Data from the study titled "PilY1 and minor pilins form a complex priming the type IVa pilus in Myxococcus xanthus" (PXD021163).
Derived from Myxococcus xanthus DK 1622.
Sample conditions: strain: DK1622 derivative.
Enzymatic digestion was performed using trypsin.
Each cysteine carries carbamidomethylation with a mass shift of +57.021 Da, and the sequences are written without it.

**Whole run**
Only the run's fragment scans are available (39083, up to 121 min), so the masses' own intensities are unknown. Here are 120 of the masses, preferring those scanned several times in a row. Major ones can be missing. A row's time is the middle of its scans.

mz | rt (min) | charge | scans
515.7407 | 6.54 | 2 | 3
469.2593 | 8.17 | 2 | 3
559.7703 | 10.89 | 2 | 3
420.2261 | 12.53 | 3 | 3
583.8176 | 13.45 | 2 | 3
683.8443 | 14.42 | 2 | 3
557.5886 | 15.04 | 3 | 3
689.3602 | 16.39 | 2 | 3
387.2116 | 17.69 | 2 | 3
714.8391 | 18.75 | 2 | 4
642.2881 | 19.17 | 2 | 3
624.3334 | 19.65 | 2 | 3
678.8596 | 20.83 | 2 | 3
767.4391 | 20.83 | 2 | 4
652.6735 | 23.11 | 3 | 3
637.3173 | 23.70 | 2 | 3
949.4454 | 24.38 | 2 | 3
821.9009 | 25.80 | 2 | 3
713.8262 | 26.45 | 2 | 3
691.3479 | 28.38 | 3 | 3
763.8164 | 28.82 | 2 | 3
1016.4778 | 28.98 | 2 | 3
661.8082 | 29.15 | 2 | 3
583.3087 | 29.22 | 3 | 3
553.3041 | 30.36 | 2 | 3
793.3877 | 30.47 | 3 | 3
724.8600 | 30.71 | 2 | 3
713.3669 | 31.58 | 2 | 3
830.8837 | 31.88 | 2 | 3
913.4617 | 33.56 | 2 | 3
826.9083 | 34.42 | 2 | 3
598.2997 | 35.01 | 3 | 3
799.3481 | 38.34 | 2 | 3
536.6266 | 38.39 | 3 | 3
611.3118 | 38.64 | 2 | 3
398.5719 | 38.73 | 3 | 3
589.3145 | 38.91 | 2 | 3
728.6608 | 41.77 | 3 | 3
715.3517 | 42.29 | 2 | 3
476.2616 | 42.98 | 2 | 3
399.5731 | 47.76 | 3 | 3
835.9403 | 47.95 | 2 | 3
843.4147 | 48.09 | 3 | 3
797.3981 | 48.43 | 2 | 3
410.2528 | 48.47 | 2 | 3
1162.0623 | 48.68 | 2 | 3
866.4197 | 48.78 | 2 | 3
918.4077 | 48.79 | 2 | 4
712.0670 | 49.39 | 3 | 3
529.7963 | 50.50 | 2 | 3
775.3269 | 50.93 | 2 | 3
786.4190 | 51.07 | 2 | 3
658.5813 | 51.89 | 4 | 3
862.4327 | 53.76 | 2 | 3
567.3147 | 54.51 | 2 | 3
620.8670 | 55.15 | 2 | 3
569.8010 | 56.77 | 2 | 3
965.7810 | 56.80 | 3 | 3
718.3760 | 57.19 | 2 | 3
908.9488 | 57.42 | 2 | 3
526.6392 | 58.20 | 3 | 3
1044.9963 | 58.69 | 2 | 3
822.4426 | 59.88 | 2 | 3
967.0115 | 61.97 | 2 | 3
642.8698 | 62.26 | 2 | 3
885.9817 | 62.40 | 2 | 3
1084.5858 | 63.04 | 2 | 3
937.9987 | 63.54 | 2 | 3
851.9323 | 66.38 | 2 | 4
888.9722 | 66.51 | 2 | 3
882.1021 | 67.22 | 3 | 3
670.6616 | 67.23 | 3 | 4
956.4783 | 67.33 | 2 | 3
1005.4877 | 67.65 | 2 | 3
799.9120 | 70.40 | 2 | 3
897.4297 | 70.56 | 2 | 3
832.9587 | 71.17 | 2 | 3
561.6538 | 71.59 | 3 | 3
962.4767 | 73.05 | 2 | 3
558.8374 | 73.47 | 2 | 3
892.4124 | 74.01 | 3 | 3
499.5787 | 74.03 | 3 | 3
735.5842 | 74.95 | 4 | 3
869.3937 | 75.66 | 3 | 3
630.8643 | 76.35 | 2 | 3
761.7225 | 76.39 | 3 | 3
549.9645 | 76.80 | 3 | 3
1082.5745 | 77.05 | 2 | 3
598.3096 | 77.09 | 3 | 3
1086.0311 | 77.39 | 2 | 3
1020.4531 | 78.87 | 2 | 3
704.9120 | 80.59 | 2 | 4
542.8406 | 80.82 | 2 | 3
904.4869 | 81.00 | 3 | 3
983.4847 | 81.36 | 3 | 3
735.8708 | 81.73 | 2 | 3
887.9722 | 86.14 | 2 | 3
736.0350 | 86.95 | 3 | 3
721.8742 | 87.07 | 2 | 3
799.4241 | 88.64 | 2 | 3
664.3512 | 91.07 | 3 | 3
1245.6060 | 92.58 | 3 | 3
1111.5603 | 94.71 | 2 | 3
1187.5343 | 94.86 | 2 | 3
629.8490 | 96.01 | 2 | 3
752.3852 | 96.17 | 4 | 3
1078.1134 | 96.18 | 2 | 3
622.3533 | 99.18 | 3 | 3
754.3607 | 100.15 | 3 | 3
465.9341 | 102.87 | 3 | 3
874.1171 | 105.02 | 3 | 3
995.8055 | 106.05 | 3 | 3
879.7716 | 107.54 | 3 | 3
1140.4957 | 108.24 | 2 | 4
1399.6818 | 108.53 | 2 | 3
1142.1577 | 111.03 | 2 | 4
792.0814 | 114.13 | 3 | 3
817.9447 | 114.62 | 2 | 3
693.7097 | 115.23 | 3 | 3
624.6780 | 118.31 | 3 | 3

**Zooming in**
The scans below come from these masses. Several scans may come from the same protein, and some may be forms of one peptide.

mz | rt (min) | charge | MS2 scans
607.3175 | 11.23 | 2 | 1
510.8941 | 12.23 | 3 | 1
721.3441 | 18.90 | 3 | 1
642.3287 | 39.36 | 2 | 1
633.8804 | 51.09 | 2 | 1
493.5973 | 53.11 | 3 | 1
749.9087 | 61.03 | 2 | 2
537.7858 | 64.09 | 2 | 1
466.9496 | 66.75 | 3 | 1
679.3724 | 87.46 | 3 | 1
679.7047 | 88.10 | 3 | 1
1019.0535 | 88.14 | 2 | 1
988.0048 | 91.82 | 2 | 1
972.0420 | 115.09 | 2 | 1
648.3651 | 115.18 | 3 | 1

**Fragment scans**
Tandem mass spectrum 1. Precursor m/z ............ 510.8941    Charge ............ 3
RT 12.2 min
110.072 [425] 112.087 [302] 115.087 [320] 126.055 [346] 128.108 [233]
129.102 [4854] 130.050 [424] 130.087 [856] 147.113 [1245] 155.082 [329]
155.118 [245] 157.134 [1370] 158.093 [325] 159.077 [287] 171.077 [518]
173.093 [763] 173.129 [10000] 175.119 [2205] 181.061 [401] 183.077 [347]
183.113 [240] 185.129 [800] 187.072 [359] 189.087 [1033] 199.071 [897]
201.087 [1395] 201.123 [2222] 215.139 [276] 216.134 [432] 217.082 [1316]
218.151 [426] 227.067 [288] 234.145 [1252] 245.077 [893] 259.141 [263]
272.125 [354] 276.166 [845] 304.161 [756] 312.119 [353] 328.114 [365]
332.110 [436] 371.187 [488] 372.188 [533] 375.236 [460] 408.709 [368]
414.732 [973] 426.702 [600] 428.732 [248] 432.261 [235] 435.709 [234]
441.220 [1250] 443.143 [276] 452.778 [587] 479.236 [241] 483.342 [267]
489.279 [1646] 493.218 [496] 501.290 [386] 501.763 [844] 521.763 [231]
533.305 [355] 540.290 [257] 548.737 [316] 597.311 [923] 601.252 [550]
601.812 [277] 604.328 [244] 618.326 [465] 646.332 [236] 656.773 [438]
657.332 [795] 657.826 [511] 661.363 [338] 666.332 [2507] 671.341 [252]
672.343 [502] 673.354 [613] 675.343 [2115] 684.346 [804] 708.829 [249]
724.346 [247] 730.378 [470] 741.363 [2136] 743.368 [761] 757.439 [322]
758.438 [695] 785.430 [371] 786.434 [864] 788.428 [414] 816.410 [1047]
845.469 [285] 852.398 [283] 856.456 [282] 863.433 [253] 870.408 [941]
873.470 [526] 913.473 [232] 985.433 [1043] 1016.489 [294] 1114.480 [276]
Rank 1: SLESEDEGSGVHER [secure]
From: Flagellar motor switch protein FliM (MXAN_2445, Q1D9K8)
Fragment assignments: y1 (175.119), y2 (304.161), y3 (441.220), y4 (540.290), y5 (597.311), y6 (684.346), y7 (741.363), y7 2+ (371.187), y8 (870.408), y8 2+ (435.709), y9 (985.433), y9 2+ (493.218), y10 (1114.480), y11 2+ (601.252), b2 (201.123), y1-NH3 (158.093), y6-H2O (666.332), y7-NH3 (724.346), y8-H2O (852.398), y8-H2O 2+ (426.702), y10-H2O 2+ (548.737), y12-H2O 2+ (656.773), b2-H2O (183.113), a2 (173.129), internal-SED (332.110), immonium H (110.072), immonium R-NH3 (112.087)
Apparently also in the isolation window: AKEREELGENVTR/3 at m/z 510.93, with y2 (276.166), y3 (375.236), y4 (489.279), y6 (675.343), b6 (743.368), y7 (788.428), b7 (856.456), b8 (913.473)

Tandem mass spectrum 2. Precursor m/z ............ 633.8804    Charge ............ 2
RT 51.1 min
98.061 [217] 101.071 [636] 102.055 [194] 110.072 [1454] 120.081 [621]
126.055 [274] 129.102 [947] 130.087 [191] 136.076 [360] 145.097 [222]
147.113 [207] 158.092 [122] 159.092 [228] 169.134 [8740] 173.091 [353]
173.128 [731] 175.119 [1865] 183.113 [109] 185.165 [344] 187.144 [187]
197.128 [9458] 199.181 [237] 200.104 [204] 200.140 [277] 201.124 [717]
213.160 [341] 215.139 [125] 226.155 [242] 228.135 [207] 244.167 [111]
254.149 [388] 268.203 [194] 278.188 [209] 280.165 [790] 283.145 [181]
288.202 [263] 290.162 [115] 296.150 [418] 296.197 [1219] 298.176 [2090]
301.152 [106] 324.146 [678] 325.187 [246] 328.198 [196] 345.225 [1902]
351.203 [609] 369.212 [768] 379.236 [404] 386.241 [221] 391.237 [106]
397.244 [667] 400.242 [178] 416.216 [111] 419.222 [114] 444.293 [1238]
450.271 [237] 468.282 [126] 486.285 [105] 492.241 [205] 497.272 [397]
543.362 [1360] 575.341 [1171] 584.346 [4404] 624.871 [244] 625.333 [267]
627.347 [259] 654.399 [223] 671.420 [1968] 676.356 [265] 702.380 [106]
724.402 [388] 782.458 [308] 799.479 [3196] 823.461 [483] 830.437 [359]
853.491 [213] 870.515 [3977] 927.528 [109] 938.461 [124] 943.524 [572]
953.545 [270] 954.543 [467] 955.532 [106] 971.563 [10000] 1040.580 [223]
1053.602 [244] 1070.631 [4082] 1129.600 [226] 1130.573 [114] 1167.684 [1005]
Rank 1: VPVTAQQVVGLR [secure]
From: Flagellar motor switch protein FliM (MXAN_2445, Q1D9K8)
Fragment assignments: y1 (175.119), y2 (288.202), y3 (345.225), y4 (444.293), y5 (543.362), y6 (671.420), y7 (799.479), y7 2+ (400.242), y8 (870.515), y9 (971.563), y9 2+ (486.285), y10 (1070.631), y11 (1167.684), y11 2+ (584.346), b2 (197.128), b3 (296.197), b4 (397.244), b5 (468.282), b7 (724.402), b8 (823.461), y1-NH3 (158.092), y3-NH3 (328.198), y6-NH3 (654.399), y7-NH3 (782.458), y8-NH3 (853.491), y9-H2O (953.545), y9-NH3 (954.543), y10-NH3 (1053.602), y11-H2O 2+ (575.341), b3-H2O (278.188), b4-H2O (379.236), b5-H2O (450.271), a2 (169.134), a3 (268.203), precursor-H2O 2+ (624.871), internal-TA-CO (145.097), internal-TA (173.091), internal-VT-CO (173.128), internal-VT-H2O (183.113), internal-AQ (200.104), internal-QV-CO (200.140), internal-VT (201.124), internal-QV (228.135), internal-PVT-H2O (280.165), internal-PVT (298.176), internal-TAQ (301.152), internal-PVTA (369.212), internal-PVTAQ (497.272), internal-PVTAQQ (625.333), immonium Q (101.071)

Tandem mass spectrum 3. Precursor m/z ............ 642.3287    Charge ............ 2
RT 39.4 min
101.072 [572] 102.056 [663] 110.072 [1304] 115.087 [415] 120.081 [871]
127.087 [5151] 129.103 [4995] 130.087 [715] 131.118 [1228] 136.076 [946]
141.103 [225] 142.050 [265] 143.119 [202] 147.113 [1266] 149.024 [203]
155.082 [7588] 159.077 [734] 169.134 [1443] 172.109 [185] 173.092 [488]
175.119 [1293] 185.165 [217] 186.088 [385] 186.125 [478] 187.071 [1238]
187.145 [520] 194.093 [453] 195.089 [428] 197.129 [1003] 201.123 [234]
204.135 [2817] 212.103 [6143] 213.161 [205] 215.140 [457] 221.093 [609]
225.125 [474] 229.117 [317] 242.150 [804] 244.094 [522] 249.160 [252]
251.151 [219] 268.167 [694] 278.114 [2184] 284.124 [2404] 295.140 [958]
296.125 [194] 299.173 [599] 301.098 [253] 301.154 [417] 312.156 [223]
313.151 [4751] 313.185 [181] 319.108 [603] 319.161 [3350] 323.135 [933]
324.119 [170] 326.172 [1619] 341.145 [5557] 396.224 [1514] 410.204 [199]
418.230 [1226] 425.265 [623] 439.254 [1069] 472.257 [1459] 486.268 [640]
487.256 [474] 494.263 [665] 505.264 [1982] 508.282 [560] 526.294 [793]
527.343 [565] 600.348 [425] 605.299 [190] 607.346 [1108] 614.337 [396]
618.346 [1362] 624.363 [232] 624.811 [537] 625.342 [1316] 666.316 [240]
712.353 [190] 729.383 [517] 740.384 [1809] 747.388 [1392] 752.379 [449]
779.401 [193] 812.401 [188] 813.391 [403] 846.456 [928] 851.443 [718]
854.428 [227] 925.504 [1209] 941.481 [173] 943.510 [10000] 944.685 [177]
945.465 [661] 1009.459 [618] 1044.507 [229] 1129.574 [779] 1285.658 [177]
Rank 1: GPGEPVELSVN(deam)GK [secure]
From: Flagellar motor switch protein FliM (MXAN_2445, Q1D9K8)
Fragment assignments: y1 (147.113), y2 (204.135), y3 (319.161), y4 (418.230), y5 (505.264), y6 (618.346), y7 (747.388), y8 (846.456), y9 (943.510), y9 2+ (472.257), y11 (1129.574), b2 (155.082), b3 (212.103), b4 (341.145), b7 (666.316), b8 (779.401), y1-H2O (129.103), y1-NH3 (130.087), y2-H2O (186.125), y5-H2O (487.256), y7-H2O (729.383), y9-H2O (925.504), y12-NH3 2+ (605.299), b3-H2O (194.093), b4-H2O (323.135), a2 (127.087), a4 (313.151), internal-GE-CO (159.077), internal-PV-CO (169.134), internal-GE (187.071), internal-PV (197.129), internal-LS (201.123), internal-VE (229.117), internal-PGE (284.124), internal-EPV (326.172), internal-PVEL (439.254), immonium E (102.056)

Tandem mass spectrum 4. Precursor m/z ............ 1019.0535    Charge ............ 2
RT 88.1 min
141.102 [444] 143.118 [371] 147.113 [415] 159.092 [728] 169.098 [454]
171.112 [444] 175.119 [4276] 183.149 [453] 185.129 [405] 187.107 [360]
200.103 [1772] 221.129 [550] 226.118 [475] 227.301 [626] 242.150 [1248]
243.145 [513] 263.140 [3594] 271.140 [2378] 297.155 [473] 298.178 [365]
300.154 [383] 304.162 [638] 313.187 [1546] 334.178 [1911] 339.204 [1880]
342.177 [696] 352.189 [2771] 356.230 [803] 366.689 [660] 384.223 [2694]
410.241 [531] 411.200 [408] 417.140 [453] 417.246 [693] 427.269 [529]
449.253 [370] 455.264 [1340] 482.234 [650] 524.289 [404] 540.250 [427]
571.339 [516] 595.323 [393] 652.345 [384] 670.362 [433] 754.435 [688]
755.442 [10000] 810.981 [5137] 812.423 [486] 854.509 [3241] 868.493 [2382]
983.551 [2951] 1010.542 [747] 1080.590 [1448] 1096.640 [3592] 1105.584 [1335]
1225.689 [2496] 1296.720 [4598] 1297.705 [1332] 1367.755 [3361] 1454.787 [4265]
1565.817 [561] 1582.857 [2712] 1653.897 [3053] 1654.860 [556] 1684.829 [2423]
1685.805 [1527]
Rank 1: AAGALAQSAAELEVPQLLER [secure]
From: Type VI secretion-associated protein (MXAN_4805, Q1D307)
Fragment assignments: y1 (175.119), y2 (304.162), y3 (417.246), y6 (755.442), y7 (854.509), y8 (983.551), y9 (1096.640), y10 (1225.689), y11 (1296.720), y12 (1367.755), y13 (1454.787), y14 (1582.857), y15 (1653.897), b3 (200.103), b4 (271.140), b5 (384.223), b6 (455.264), b8 (670.362), b10 (812.423), y14-NH3 (1565.817), b8-H2O (652.345), a4 (243.145), a5 (356.230), a6 (427.269), precursor-NH3 2+ (1010.542), internal-AL (185.129), internal-PQ (226.118), internal-QL (242.150), internal-LAQ (313.187), internal-PQL (339.204)

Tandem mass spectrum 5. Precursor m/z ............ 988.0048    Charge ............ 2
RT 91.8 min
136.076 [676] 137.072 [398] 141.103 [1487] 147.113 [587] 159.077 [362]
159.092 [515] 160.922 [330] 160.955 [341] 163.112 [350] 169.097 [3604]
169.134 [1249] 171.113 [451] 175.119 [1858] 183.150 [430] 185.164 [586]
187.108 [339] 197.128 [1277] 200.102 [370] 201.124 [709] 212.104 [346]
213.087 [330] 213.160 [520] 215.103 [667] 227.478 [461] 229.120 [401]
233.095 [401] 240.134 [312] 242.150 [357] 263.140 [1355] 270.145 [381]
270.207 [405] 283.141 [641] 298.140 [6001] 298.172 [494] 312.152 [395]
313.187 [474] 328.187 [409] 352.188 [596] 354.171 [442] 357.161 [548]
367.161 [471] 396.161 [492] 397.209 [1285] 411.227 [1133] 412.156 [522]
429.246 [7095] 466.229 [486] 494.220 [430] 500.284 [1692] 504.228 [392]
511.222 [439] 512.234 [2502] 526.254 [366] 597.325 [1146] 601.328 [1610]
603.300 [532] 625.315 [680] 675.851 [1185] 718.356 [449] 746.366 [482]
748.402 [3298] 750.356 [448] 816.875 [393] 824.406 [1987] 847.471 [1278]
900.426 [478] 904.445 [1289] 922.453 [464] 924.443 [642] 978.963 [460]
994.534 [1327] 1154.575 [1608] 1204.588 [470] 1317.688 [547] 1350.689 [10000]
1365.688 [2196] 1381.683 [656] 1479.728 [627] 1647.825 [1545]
Rank 1: VDLPAEPVCFVFTAPGQK [secure]
From: Type VI secretion-associated protein (MXAN_4805, Q1D307)
Fragment assignments: y1 (147.113), y4 (429.246), y5 (500.284), y6 (601.328), y7 (748.402), y8 (847.471), y9 (994.534), y10 (1154.575), y12 (1350.689), y12 2+ (675.851), y13 (1479.728), y15 (1647.825), y15 2+ (824.406), b2 (215.103), b3 (328.187), b6 (625.315), a2 (187.108), a6 (597.325), internal-PA-CO (141.103), internal-PA (169.097), internal-PV-CO (169.134), internal-PV (197.128), internal-DL-CO (201.124), internal-DL (229.120), internal-TAP (270.145), internal-PGQ (283.141), internal-PAE (298.140), internal-PVC (357.161), internal-DLPA (397.209), internal-LPAE (411.227), internal-PVCF (504.228), internal-PVCFV (603.300)

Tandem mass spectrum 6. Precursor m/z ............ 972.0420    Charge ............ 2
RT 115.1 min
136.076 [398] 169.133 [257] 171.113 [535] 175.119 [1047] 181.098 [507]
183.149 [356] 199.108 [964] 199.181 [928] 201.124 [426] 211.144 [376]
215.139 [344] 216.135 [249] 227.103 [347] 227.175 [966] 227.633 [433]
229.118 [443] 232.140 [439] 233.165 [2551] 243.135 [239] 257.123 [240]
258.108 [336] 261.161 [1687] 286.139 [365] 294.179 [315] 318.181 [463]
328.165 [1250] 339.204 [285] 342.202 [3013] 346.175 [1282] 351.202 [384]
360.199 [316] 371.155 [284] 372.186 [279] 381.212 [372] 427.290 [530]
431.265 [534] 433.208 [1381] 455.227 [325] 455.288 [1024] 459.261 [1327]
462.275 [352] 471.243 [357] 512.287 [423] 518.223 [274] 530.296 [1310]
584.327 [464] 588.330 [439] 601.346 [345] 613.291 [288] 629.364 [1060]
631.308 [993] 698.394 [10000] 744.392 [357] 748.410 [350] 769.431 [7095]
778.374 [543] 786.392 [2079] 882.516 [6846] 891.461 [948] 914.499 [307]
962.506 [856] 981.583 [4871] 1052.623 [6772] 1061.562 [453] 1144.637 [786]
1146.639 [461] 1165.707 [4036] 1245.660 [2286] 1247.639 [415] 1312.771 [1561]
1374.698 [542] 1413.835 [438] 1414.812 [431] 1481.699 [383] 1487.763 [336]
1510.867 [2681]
Rank 1: FLGDPTFLAVLAPGALQGR [secure]
From: Flagellar motor switch protein FliM (MXAN_2445, Q1D9K8)
Fragment assignments: y1 (175.119), y2 (232.140), y3 (360.199), y6 (601.346), y7 (698.394), y8 (769.431), y9 (882.516), y10 (981.583), y11 (1052.623), y12 (1165.707), y13 (1312.771), y14 (1413.835), y15 (1510.867), b2 (261.161), b3 (318.181), b4 (433.208), b6 (631.308), b7 (778.374), b8 (891.461), b9 (962.506), b10 (1061.562), b6-H2O (613.291), a2 (233.165), internal-LG (171.113), internal-PT-H2O (181.098), internal-PT (199.108), internal-LGD (286.139), internal-PTF-H2O (328.165), internal-LAPG (339.204), internal-PTF (346.175), internal-GDPT (371.155), internal-FLAV (431.265), internal-PTFL (459.261), internal-PTFLA (530.296), internal-PTFLAV (629.364)

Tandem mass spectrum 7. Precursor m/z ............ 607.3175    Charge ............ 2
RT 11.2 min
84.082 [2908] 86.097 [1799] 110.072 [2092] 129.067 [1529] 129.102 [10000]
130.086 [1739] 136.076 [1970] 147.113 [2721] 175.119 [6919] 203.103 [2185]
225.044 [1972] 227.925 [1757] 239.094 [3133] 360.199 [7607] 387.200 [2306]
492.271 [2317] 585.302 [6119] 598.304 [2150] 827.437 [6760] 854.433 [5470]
Rank 1: TERPAAIDNAR [probable]
From: Type VI secretion-associated protein (MXAN_4805, Q1D307)
Fragment assignments: y1 (175.119), y3 (360.199), y8 (827.437), y9 2+ (492.271), b3 (387.200), b8 (854.433), a2 (203.103), precursor-H2O 2+ (598.304), immonium L/I (86.097)

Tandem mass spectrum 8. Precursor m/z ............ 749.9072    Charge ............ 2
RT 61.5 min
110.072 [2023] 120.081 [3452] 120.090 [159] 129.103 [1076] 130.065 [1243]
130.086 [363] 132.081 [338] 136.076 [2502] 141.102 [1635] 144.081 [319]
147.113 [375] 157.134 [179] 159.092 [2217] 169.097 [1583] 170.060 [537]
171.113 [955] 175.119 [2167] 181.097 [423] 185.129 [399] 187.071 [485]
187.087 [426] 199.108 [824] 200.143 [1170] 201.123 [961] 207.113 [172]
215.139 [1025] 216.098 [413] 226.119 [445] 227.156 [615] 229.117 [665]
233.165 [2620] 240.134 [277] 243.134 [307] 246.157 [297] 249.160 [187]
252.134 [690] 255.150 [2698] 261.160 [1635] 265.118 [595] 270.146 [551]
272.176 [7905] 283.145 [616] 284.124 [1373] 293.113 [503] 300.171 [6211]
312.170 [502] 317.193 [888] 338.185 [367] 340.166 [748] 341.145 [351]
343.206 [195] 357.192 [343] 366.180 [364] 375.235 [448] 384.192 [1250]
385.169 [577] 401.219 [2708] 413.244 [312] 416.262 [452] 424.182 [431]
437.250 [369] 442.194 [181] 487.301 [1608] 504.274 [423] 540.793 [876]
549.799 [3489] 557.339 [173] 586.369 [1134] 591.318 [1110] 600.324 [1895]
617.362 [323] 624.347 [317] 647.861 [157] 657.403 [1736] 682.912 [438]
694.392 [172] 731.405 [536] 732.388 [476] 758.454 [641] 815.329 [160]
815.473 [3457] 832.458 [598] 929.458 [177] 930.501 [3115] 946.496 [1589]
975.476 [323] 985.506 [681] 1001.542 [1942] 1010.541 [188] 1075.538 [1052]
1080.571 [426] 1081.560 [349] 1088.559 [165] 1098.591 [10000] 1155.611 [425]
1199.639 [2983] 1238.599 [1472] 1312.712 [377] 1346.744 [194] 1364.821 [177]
Rank 1: WLTPADGTAVAVAAR [secure]
From: Flagellar motor switch protein FliM (MXAN_2445, Q1D9K8)
Fragment assignments: y1 (175.119), y2 (246.157), y3 (317.193), y4 (416.262), y5 (487.301), y6 (586.369), y7 (657.403), y8 (758.454), y9 (815.473), y10 (930.501), y11 (1001.542), y12 (1098.591), y12 2+ (549.799), y13 (1199.639), y13 2+ (600.324), y14 (1312.712), b2 (300.171), b3 (401.219), y12-H2O (1080.571), y12-NH3 (1081.560), y12-H2O 2+ (540.793), y13-H2O 2+ (591.318), y14-H2O 2+ (647.861), a2 (272.176), internal-PA-CO (141.102), internal-PA (169.097), internal-AV (171.113), internal-TP-H2O (181.097), internal-AD (187.071), internal-TP (199.108), internal-LT (215.139), internal-TPA-H2O (252.134), internal-TPA (270.146), internal-PAD (284.124), internal-PADG (341.145), internal-PADGT (442.194), immonium W (159.092)

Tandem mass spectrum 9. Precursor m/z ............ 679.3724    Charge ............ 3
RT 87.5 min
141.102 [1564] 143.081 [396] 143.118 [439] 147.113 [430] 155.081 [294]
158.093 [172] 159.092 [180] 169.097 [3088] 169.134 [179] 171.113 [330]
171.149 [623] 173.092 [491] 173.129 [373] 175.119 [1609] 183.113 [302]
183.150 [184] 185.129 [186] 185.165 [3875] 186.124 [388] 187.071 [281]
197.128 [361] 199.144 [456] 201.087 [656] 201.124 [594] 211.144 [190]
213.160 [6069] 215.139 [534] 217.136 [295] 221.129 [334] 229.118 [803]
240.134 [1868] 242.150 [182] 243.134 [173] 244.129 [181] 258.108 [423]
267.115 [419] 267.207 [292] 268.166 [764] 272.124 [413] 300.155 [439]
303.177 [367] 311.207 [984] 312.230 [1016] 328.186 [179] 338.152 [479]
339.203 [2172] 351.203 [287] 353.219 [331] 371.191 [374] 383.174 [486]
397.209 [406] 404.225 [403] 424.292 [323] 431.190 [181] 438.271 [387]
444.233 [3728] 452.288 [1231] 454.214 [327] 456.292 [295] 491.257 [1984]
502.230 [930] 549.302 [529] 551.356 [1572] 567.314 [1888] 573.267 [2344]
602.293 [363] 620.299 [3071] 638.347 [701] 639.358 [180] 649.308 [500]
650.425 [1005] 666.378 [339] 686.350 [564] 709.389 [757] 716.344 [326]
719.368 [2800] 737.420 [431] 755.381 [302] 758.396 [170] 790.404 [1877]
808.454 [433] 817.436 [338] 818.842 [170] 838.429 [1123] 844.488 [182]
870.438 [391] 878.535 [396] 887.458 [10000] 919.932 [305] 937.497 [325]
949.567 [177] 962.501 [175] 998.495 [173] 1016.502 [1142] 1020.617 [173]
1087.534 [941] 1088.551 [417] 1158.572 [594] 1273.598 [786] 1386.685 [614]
Rank 1: LVVPAAVLDAAEPAVESTQR [secure]
From: Flagellar motor switch protein FliM (MXAN_2445, Q1D9K8)
Fragment assignments: y1 (175.119), y2 (303.177), y3 (404.225), y4 (491.257), y5 (620.299), y6 (719.368), y7 (790.404), y8 (887.458), y8 2+ (444.233), y9 (1016.502), y10 (1087.534), y11 (1158.572), y12 (1273.598), y13 (1386.685), b2 (213.160), b3 (312.230), b6 (551.356), b7 (650.425), b9 (878.535), b10 (949.567), b11 (1020.617), y1-NH3 (158.093), y5-H2O (602.293), y8-NH3 (870.438), y9-H2O (998.495), a2 (185.165), internal-PA-CO (141.102), internal-AA (143.081), internal-AV-CO (143.118), internal-PA (169.097), internal-VP-CO (169.134), internal-AV (171.113), internal-VV-CO (171.149), internal-AE-CO (173.092), internal-DA (187.071), internal-VP (197.128), internal-VV (199.144), internal-AE (201.087), internal-LD-CO (201.124), internal-LD (229.118), internal-PAA (240.134), internal-AAV (242.150), internal-DAA (258.108), internal-VPA (268.166), internal-AAE (272.124), internal-LDA (300.155), internal-VLD (328.186), internal-VPAA (339.203), internal-LDAA (371.191), internal-EPAV (397.209), internal-PAAVL (452.288), internal-PAAVLD (567.314)

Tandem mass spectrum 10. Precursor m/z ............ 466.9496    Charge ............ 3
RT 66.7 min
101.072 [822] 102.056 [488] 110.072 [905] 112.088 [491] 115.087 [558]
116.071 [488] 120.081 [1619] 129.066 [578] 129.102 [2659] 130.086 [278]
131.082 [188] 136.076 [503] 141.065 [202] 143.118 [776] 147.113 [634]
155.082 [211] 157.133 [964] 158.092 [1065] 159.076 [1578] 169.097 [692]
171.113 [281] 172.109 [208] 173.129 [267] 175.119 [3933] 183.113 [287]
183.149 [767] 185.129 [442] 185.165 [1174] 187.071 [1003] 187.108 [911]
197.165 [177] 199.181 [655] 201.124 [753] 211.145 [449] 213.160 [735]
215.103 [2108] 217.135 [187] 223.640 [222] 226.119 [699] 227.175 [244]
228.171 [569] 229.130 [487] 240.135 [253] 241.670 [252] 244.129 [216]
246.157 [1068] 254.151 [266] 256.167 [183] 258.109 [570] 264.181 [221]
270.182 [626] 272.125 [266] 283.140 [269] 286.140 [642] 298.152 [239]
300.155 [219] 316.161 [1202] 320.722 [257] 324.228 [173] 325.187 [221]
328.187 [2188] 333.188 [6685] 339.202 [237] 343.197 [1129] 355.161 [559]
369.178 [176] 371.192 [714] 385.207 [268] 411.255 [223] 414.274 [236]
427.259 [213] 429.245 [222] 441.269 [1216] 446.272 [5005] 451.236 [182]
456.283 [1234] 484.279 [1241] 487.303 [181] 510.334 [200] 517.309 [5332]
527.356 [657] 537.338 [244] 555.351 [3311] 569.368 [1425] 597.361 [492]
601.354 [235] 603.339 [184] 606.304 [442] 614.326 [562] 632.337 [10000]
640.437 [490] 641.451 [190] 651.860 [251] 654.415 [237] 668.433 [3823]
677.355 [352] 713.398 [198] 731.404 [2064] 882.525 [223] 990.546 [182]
Rank 1: VKDVLLVDALSAR [secure]
From: Flagellar motor switch protein FliM (MXAN_2445, Q1D9K8)
Fragment assignments: y1 (175.119), y2 (246.157), y3 (333.188), y4 (446.272), y4 2+ (223.640), y5 (517.309), y6 (632.337), y7 (731.404), b2 (228.171), b3 (343.197), b5 (555.351), b6 (668.433), b8 (882.525), y1-NH3 (158.092), y2-NH3 (229.130), y3-NH3 (316.161), y4-NH3 (429.245), y6-H2O (614.326), y7-H2O (713.398), b2-NH3 (211.145), b3-H2O (325.187), b5-H2O (537.338), a5 (527.356), a6 (640.437), internal-SA-CO (131.082), internal-SA-H2O (141.065), internal-AL-CO (157.133), internal-SA (159.076), internal-LS-CO (173.129), internal-LS-H2O (183.113), internal-AL (185.129), internal-VL-CO (185.165), internal-DA (187.071), internal-DV-CO (187.108), internal-LL-CO (199.181), internal-LS (201.124), internal-VL (213.160), internal-DV (215.103), internal-LL (227.175), internal-KD (244.129), internal-VDA (286.140), internal-DAL (300.155), internal-DVL (328.187), internal-DVLL (441.269), internal-KDVL (456.283), immonium R-NH3 (112.088)

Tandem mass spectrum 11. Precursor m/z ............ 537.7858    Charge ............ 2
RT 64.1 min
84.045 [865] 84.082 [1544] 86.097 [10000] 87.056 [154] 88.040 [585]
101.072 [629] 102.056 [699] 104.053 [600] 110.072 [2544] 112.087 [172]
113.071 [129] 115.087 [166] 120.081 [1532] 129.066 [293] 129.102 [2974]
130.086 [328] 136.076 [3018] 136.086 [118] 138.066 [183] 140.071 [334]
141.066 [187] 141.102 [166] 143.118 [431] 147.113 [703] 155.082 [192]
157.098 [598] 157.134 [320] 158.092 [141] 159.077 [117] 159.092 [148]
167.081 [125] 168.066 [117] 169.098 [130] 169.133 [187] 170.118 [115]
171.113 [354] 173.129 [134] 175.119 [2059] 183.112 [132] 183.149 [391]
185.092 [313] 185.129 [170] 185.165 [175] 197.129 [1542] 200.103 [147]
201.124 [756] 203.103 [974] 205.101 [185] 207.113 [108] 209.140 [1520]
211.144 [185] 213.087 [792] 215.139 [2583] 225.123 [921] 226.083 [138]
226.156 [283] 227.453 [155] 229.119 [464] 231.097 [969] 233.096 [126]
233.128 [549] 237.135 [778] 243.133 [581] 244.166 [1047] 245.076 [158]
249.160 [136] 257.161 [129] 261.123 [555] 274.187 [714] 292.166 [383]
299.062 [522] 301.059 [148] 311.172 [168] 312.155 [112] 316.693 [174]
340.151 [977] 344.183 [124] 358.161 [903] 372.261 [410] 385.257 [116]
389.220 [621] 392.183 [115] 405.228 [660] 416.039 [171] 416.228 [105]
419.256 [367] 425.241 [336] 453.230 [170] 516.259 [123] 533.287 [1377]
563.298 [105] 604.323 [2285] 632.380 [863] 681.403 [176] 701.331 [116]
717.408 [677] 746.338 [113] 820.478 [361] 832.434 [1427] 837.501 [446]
Rank 1: ELDLAQMVR [secure]
From: histidine kinase (MXAN_6971, Q1CWY7)
Fragment assignments: y1 (175.119), y2 (274.187), y3 (405.228), y4 (533.287), y5 (604.323), y6 (717.408), y7 (832.434), b2 (243.133), b3 (358.161), y1-NH3 (158.092), y2-NH3 (257.161), y4-NH3 (516.259), b2-H2O (225.123), b3-H2O (340.151), b4-H2O (453.230), a1 (102.056), a2 (215.139), internal-LA-CO (157.134), internal-LA (185.129), internal-AQ (200.103), internal-LD-CO (201.124), internal-LD (229.119), immonium E-H2O (84.045), immonium L/I (86.097), immonium D (88.040), immonium Q (101.072), immonium M (104.053), immonium R-NH3 (112.087)
Apparently also in the isolation window: TELEDLYLPYKPK/3 at m/z 536.96, with y1 (147.113), b2 (231.097), y2 (244.166), b3 (344.183), y3 (372.261), y5 (632.380), b6 (701.331)

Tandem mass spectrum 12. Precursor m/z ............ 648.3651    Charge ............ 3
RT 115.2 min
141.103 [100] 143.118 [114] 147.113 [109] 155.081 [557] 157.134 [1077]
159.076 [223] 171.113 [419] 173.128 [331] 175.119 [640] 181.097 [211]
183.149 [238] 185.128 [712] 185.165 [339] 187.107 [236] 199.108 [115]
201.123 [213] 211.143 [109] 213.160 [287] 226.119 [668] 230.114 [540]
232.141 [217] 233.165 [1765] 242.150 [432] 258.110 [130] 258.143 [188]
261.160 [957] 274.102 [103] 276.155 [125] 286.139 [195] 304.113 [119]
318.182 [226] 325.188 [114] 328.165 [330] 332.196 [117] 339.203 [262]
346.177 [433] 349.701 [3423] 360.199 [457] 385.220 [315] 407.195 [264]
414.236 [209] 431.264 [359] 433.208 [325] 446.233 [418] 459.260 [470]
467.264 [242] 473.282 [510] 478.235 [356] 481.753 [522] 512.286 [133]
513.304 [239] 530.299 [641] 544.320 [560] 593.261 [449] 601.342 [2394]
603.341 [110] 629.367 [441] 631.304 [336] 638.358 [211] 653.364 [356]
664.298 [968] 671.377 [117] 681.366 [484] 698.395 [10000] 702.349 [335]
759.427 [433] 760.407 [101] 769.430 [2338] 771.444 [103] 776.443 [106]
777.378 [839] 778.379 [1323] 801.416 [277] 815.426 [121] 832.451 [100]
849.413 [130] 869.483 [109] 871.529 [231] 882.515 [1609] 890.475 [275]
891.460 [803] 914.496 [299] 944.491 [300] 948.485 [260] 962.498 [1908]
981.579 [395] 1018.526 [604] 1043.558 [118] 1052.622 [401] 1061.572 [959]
The same neutral mass as scan 6, at another charge and at about the same time. Recurring here: that scan's y2, y3, y6, y7, y8, y9, y10 and y11.
Rank 1: FLGDPTFLAVLAPGALQGR [secure]
From: Flagellar motor switch protein FliM (MXAN_2445, Q1D9K8)
Fragment assignments: y1 (175.119), y2 (232.141), y3 (360.199), y4 (473.282), y5 (544.320), y6 (601.342), y7 (698.395), y7 2+ (349.701), y8 (769.430), y8 2+ (385.220), y9 (882.515), y10 (981.579), y11 (1052.622), b2 (261.160), b3 (318.182), b4 (433.208), b6 (631.304), b7 (778.379), b8 (891.460), b9 (962.498), b10 (1061.572), y7-NH3 (681.366), b9-H2O (944.491), b10-H2O (1043.558), a2 (233.165), internal-LG-CO (143.118), internal-PG (155.081), internal-LA-CO (157.134), internal-LG (171.113), internal-PT-H2O (181.097), internal-LA (185.128), internal-VL-CO (185.165), internal-PT (199.108), internal-VL (213.160), internal-APG (226.119), internal-LQ (242.150), internal-LGD (286.139), internal-PTF-H2O (328.165), internal-FLA (332.196), internal-LAPG (339.203), internal-PTF (346.177), internal-FLAV (431.264), internal-PTFL (459.260), internal-PGALQ (467.264), internal-PTFLA (530.299), internal-PTFLAV (629.367)

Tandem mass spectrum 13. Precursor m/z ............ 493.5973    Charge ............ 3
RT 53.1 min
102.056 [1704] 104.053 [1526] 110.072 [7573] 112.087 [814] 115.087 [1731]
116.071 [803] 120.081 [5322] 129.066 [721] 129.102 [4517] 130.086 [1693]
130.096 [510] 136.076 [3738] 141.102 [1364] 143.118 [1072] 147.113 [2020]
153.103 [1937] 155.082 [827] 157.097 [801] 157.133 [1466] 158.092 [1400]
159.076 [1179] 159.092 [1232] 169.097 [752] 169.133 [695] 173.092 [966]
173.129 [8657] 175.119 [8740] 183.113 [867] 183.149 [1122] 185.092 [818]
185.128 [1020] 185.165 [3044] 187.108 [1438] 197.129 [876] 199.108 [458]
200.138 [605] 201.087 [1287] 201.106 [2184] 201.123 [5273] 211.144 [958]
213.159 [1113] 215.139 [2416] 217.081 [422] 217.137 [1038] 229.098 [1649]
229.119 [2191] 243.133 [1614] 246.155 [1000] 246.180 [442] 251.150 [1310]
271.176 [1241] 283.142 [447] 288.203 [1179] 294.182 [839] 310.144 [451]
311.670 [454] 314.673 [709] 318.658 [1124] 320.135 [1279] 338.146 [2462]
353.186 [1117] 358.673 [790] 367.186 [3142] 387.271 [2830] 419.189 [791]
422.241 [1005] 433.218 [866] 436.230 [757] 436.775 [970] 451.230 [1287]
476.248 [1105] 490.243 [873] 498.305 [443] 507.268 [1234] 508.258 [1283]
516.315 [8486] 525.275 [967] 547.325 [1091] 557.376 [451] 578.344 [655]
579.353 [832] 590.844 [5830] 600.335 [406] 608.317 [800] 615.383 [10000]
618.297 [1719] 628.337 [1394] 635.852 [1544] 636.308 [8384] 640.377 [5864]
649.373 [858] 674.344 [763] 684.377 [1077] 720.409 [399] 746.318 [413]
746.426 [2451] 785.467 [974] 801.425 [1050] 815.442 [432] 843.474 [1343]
Rank 1: EAHLGQPMVEVLR [secure]
From: histidine kinase (MXAN_6971, Q1CWY7)
Fragment assignments: y1 (175.119), y2 (288.203), y3 (387.271), y4 (516.315), y5 (615.383), y6 (746.426), y7 (843.474), y7 2+ (422.241), b2 (201.087), b3 (338.146), b4 (451.230), b6 (636.308), b6 2+ (318.658), b7 2+ (367.186), y1-NH3 (158.092), y2-NH3 (271.176), y4-H2O (498.305), b3-H2O (320.135), b4-H2O (433.218), b5-H2O (490.243), b6-H2O (618.297), b6-NH3 2+ (310.144), b7-NH3 2+ (358.673), a1 (102.056), a2 (173.092), a6 (608.317), internal-VL-CO (185.165), internal-PM-CO (201.106), internal-VE-CO (201.123), internal-VL (213.159), internal-PM (229.098), internal-VE (229.119), internal-HL (251.150), internal-GQP (283.142), internal-HLGQ (436.230), immonium M (104.053), immonium H (110.072), immonium R-NH3 (112.087)

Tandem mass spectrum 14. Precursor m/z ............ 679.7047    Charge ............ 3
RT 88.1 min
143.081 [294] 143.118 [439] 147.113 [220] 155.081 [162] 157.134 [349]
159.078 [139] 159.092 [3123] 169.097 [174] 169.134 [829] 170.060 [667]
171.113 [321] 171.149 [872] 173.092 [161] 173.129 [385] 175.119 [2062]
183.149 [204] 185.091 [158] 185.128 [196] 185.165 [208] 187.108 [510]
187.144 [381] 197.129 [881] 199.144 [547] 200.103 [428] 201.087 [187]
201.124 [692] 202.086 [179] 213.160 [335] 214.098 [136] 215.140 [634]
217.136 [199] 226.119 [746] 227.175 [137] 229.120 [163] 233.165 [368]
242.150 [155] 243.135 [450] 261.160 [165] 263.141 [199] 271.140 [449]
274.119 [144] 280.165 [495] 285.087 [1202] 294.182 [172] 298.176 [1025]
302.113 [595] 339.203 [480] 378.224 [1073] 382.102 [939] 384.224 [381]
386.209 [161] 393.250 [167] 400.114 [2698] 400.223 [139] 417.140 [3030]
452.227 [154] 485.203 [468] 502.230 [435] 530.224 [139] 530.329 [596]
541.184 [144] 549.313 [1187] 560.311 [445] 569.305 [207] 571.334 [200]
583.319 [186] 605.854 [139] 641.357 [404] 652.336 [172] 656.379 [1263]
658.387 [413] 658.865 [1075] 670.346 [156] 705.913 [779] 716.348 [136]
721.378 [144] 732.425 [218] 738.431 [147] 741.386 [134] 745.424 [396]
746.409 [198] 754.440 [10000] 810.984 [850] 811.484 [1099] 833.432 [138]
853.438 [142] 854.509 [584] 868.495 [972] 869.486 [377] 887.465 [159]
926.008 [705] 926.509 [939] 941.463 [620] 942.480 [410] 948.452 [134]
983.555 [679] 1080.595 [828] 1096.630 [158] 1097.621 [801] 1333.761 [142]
The same neutral mass as scan 4, at another charge and at about the same time. The peaks in common include that scan's b3, b4, b5, b8, y1, y7, y8 and y9.
Rank 1: AAGALAQSAAELEVPQLLER [probable]
From: Type VI secretion-associated protein (MXAN_4805, Q1D307)
Fragment assignments: y1 (175.119), y4 (530.329), y5 (658.387), y6 2+ (378.224), y7 (854.509), y8 (983.555), y9 (1096.630), b2 (143.081), b3 (200.103), b4 (271.140), b5 (384.224), b7 (583.319), b8 (670.346), b9 (741.386), b11 (941.463), y3-NH3 (400.223), y5-NH3 (641.357), b8-H2O (652.336)
Apparently also in the isolation window: WDDLPVTIPTATRPWLR/3 at m/z 679.70, with b2 (302.113), b3 (417.140), b4 (530.224), y4 (571.334), y9 (1097.621)

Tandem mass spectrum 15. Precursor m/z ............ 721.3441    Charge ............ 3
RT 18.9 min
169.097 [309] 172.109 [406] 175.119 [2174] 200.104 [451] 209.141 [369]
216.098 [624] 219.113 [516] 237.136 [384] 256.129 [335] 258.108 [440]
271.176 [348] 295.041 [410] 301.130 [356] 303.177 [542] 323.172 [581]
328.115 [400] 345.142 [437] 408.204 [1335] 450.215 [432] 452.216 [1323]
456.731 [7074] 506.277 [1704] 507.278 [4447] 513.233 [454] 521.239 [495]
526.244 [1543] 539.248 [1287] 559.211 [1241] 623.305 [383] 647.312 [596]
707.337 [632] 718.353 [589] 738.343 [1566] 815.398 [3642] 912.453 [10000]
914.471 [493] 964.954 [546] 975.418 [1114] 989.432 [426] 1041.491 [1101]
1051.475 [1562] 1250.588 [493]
Rank 1: QAPPQESPASQEPPASQEQR [probable]
From: Flagellar motor switch protein FliM (MXAN_2445, Q1D9K8)
Fragment assignments: y1 (175.119), y2 (303.177), y5 (647.312), y6 (718.353), y7 (815.398), y7 2+ (408.204), y8 (912.453), y8 2+ (456.731), y9 (1041.491), b2 (200.104), b7 (738.343), a2 (172.109), internal-AP (169.097), internal-SQ (216.098), internal-SPA (256.129), internal-QE (258.108), internal-PPQ (323.172), internal-QES (345.142), internal-PPQE (452.216), internal-PASQE (513.233), internal-PPQES (539.248)

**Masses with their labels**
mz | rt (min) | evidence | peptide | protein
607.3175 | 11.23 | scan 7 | TERPAAIDNAR | Type VI secretion-associated protein (Q1D307)
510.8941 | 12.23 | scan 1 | SLESEDEGSGVHER | Flagellar motor switch protein FliM (Q1D9K8)
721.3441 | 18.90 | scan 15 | QAPPQESPASQEPPASQEQR | Flagellar motor switch protein FliM (Q1D9K8)
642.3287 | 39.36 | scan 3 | GPGEPVELSVN(deam)GK | Flagellar motor switch protein FliM (Q1D9K8)
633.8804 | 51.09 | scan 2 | VPVTAQQVVGLR | Flagellar motor switch protein FliM (Q1D9K8)
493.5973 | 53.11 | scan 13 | EAHLGQPMVEVLR | histidine kinase (Q1CWY7)
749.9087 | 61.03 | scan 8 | WLTPADGTAVAVAAR | Flagellar motor switch protein FliM (Q1D9K8)
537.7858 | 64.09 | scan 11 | ELDLAQMVR | histidine kinase (Q1CWY7)
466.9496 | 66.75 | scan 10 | VKDVLLVDALSAR | Flagellar motor switch protein FliM (Q1D9K8)
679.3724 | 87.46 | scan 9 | LVVPAAVLDAAEPAVESTQR | Flagellar motor switch protein FliM (Q1D9K8)
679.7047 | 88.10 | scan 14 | AAGALAQSAAELEVPQLLER | Type VI secretion-associated protein (Q1D307)
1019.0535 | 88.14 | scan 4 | AAGALAQSAAELEVPQLLER | Type VI secretion-associated protein (Q1D307)
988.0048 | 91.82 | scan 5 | VDLPAEPVCFVFTAPGQK | Type VI secretion-associated protein (Q1D307)
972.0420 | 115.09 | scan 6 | FLGDPTFLAVLAPGALQGR | Flagellar motor switch protein FliM (Q1D9K8)
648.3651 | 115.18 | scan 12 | FLGDPTFLAVLAPGALQGR | Flagellar motor switch protein FliM (Q1D9K8)

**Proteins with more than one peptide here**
- Scans 1, 2, 3, 6, 8, 9, 10, 12 and 15: 8 peptides of Flagellar motor switch protein FliM (MXAN_2445, Q1D9K8). These scans cover residues 2-15, 29-48, 73-87, 114-132, 232-251, 292-304, 411-422 and 432-444 of its 467 residues.
- Scans 4, 5, 7 and 14: 3 peptides of Type VI secretion-associated protein (MXAN_4805, Q1D307). These scans cover residues 49-66, 114-133 and 273-283 of its 310 residues.
- Scans 11 and 13: 2 peptides of histidine kinase (MXAN_6971, Q1CWY7). These scans cover residues 64-76 and 254-262 of its 411 residues.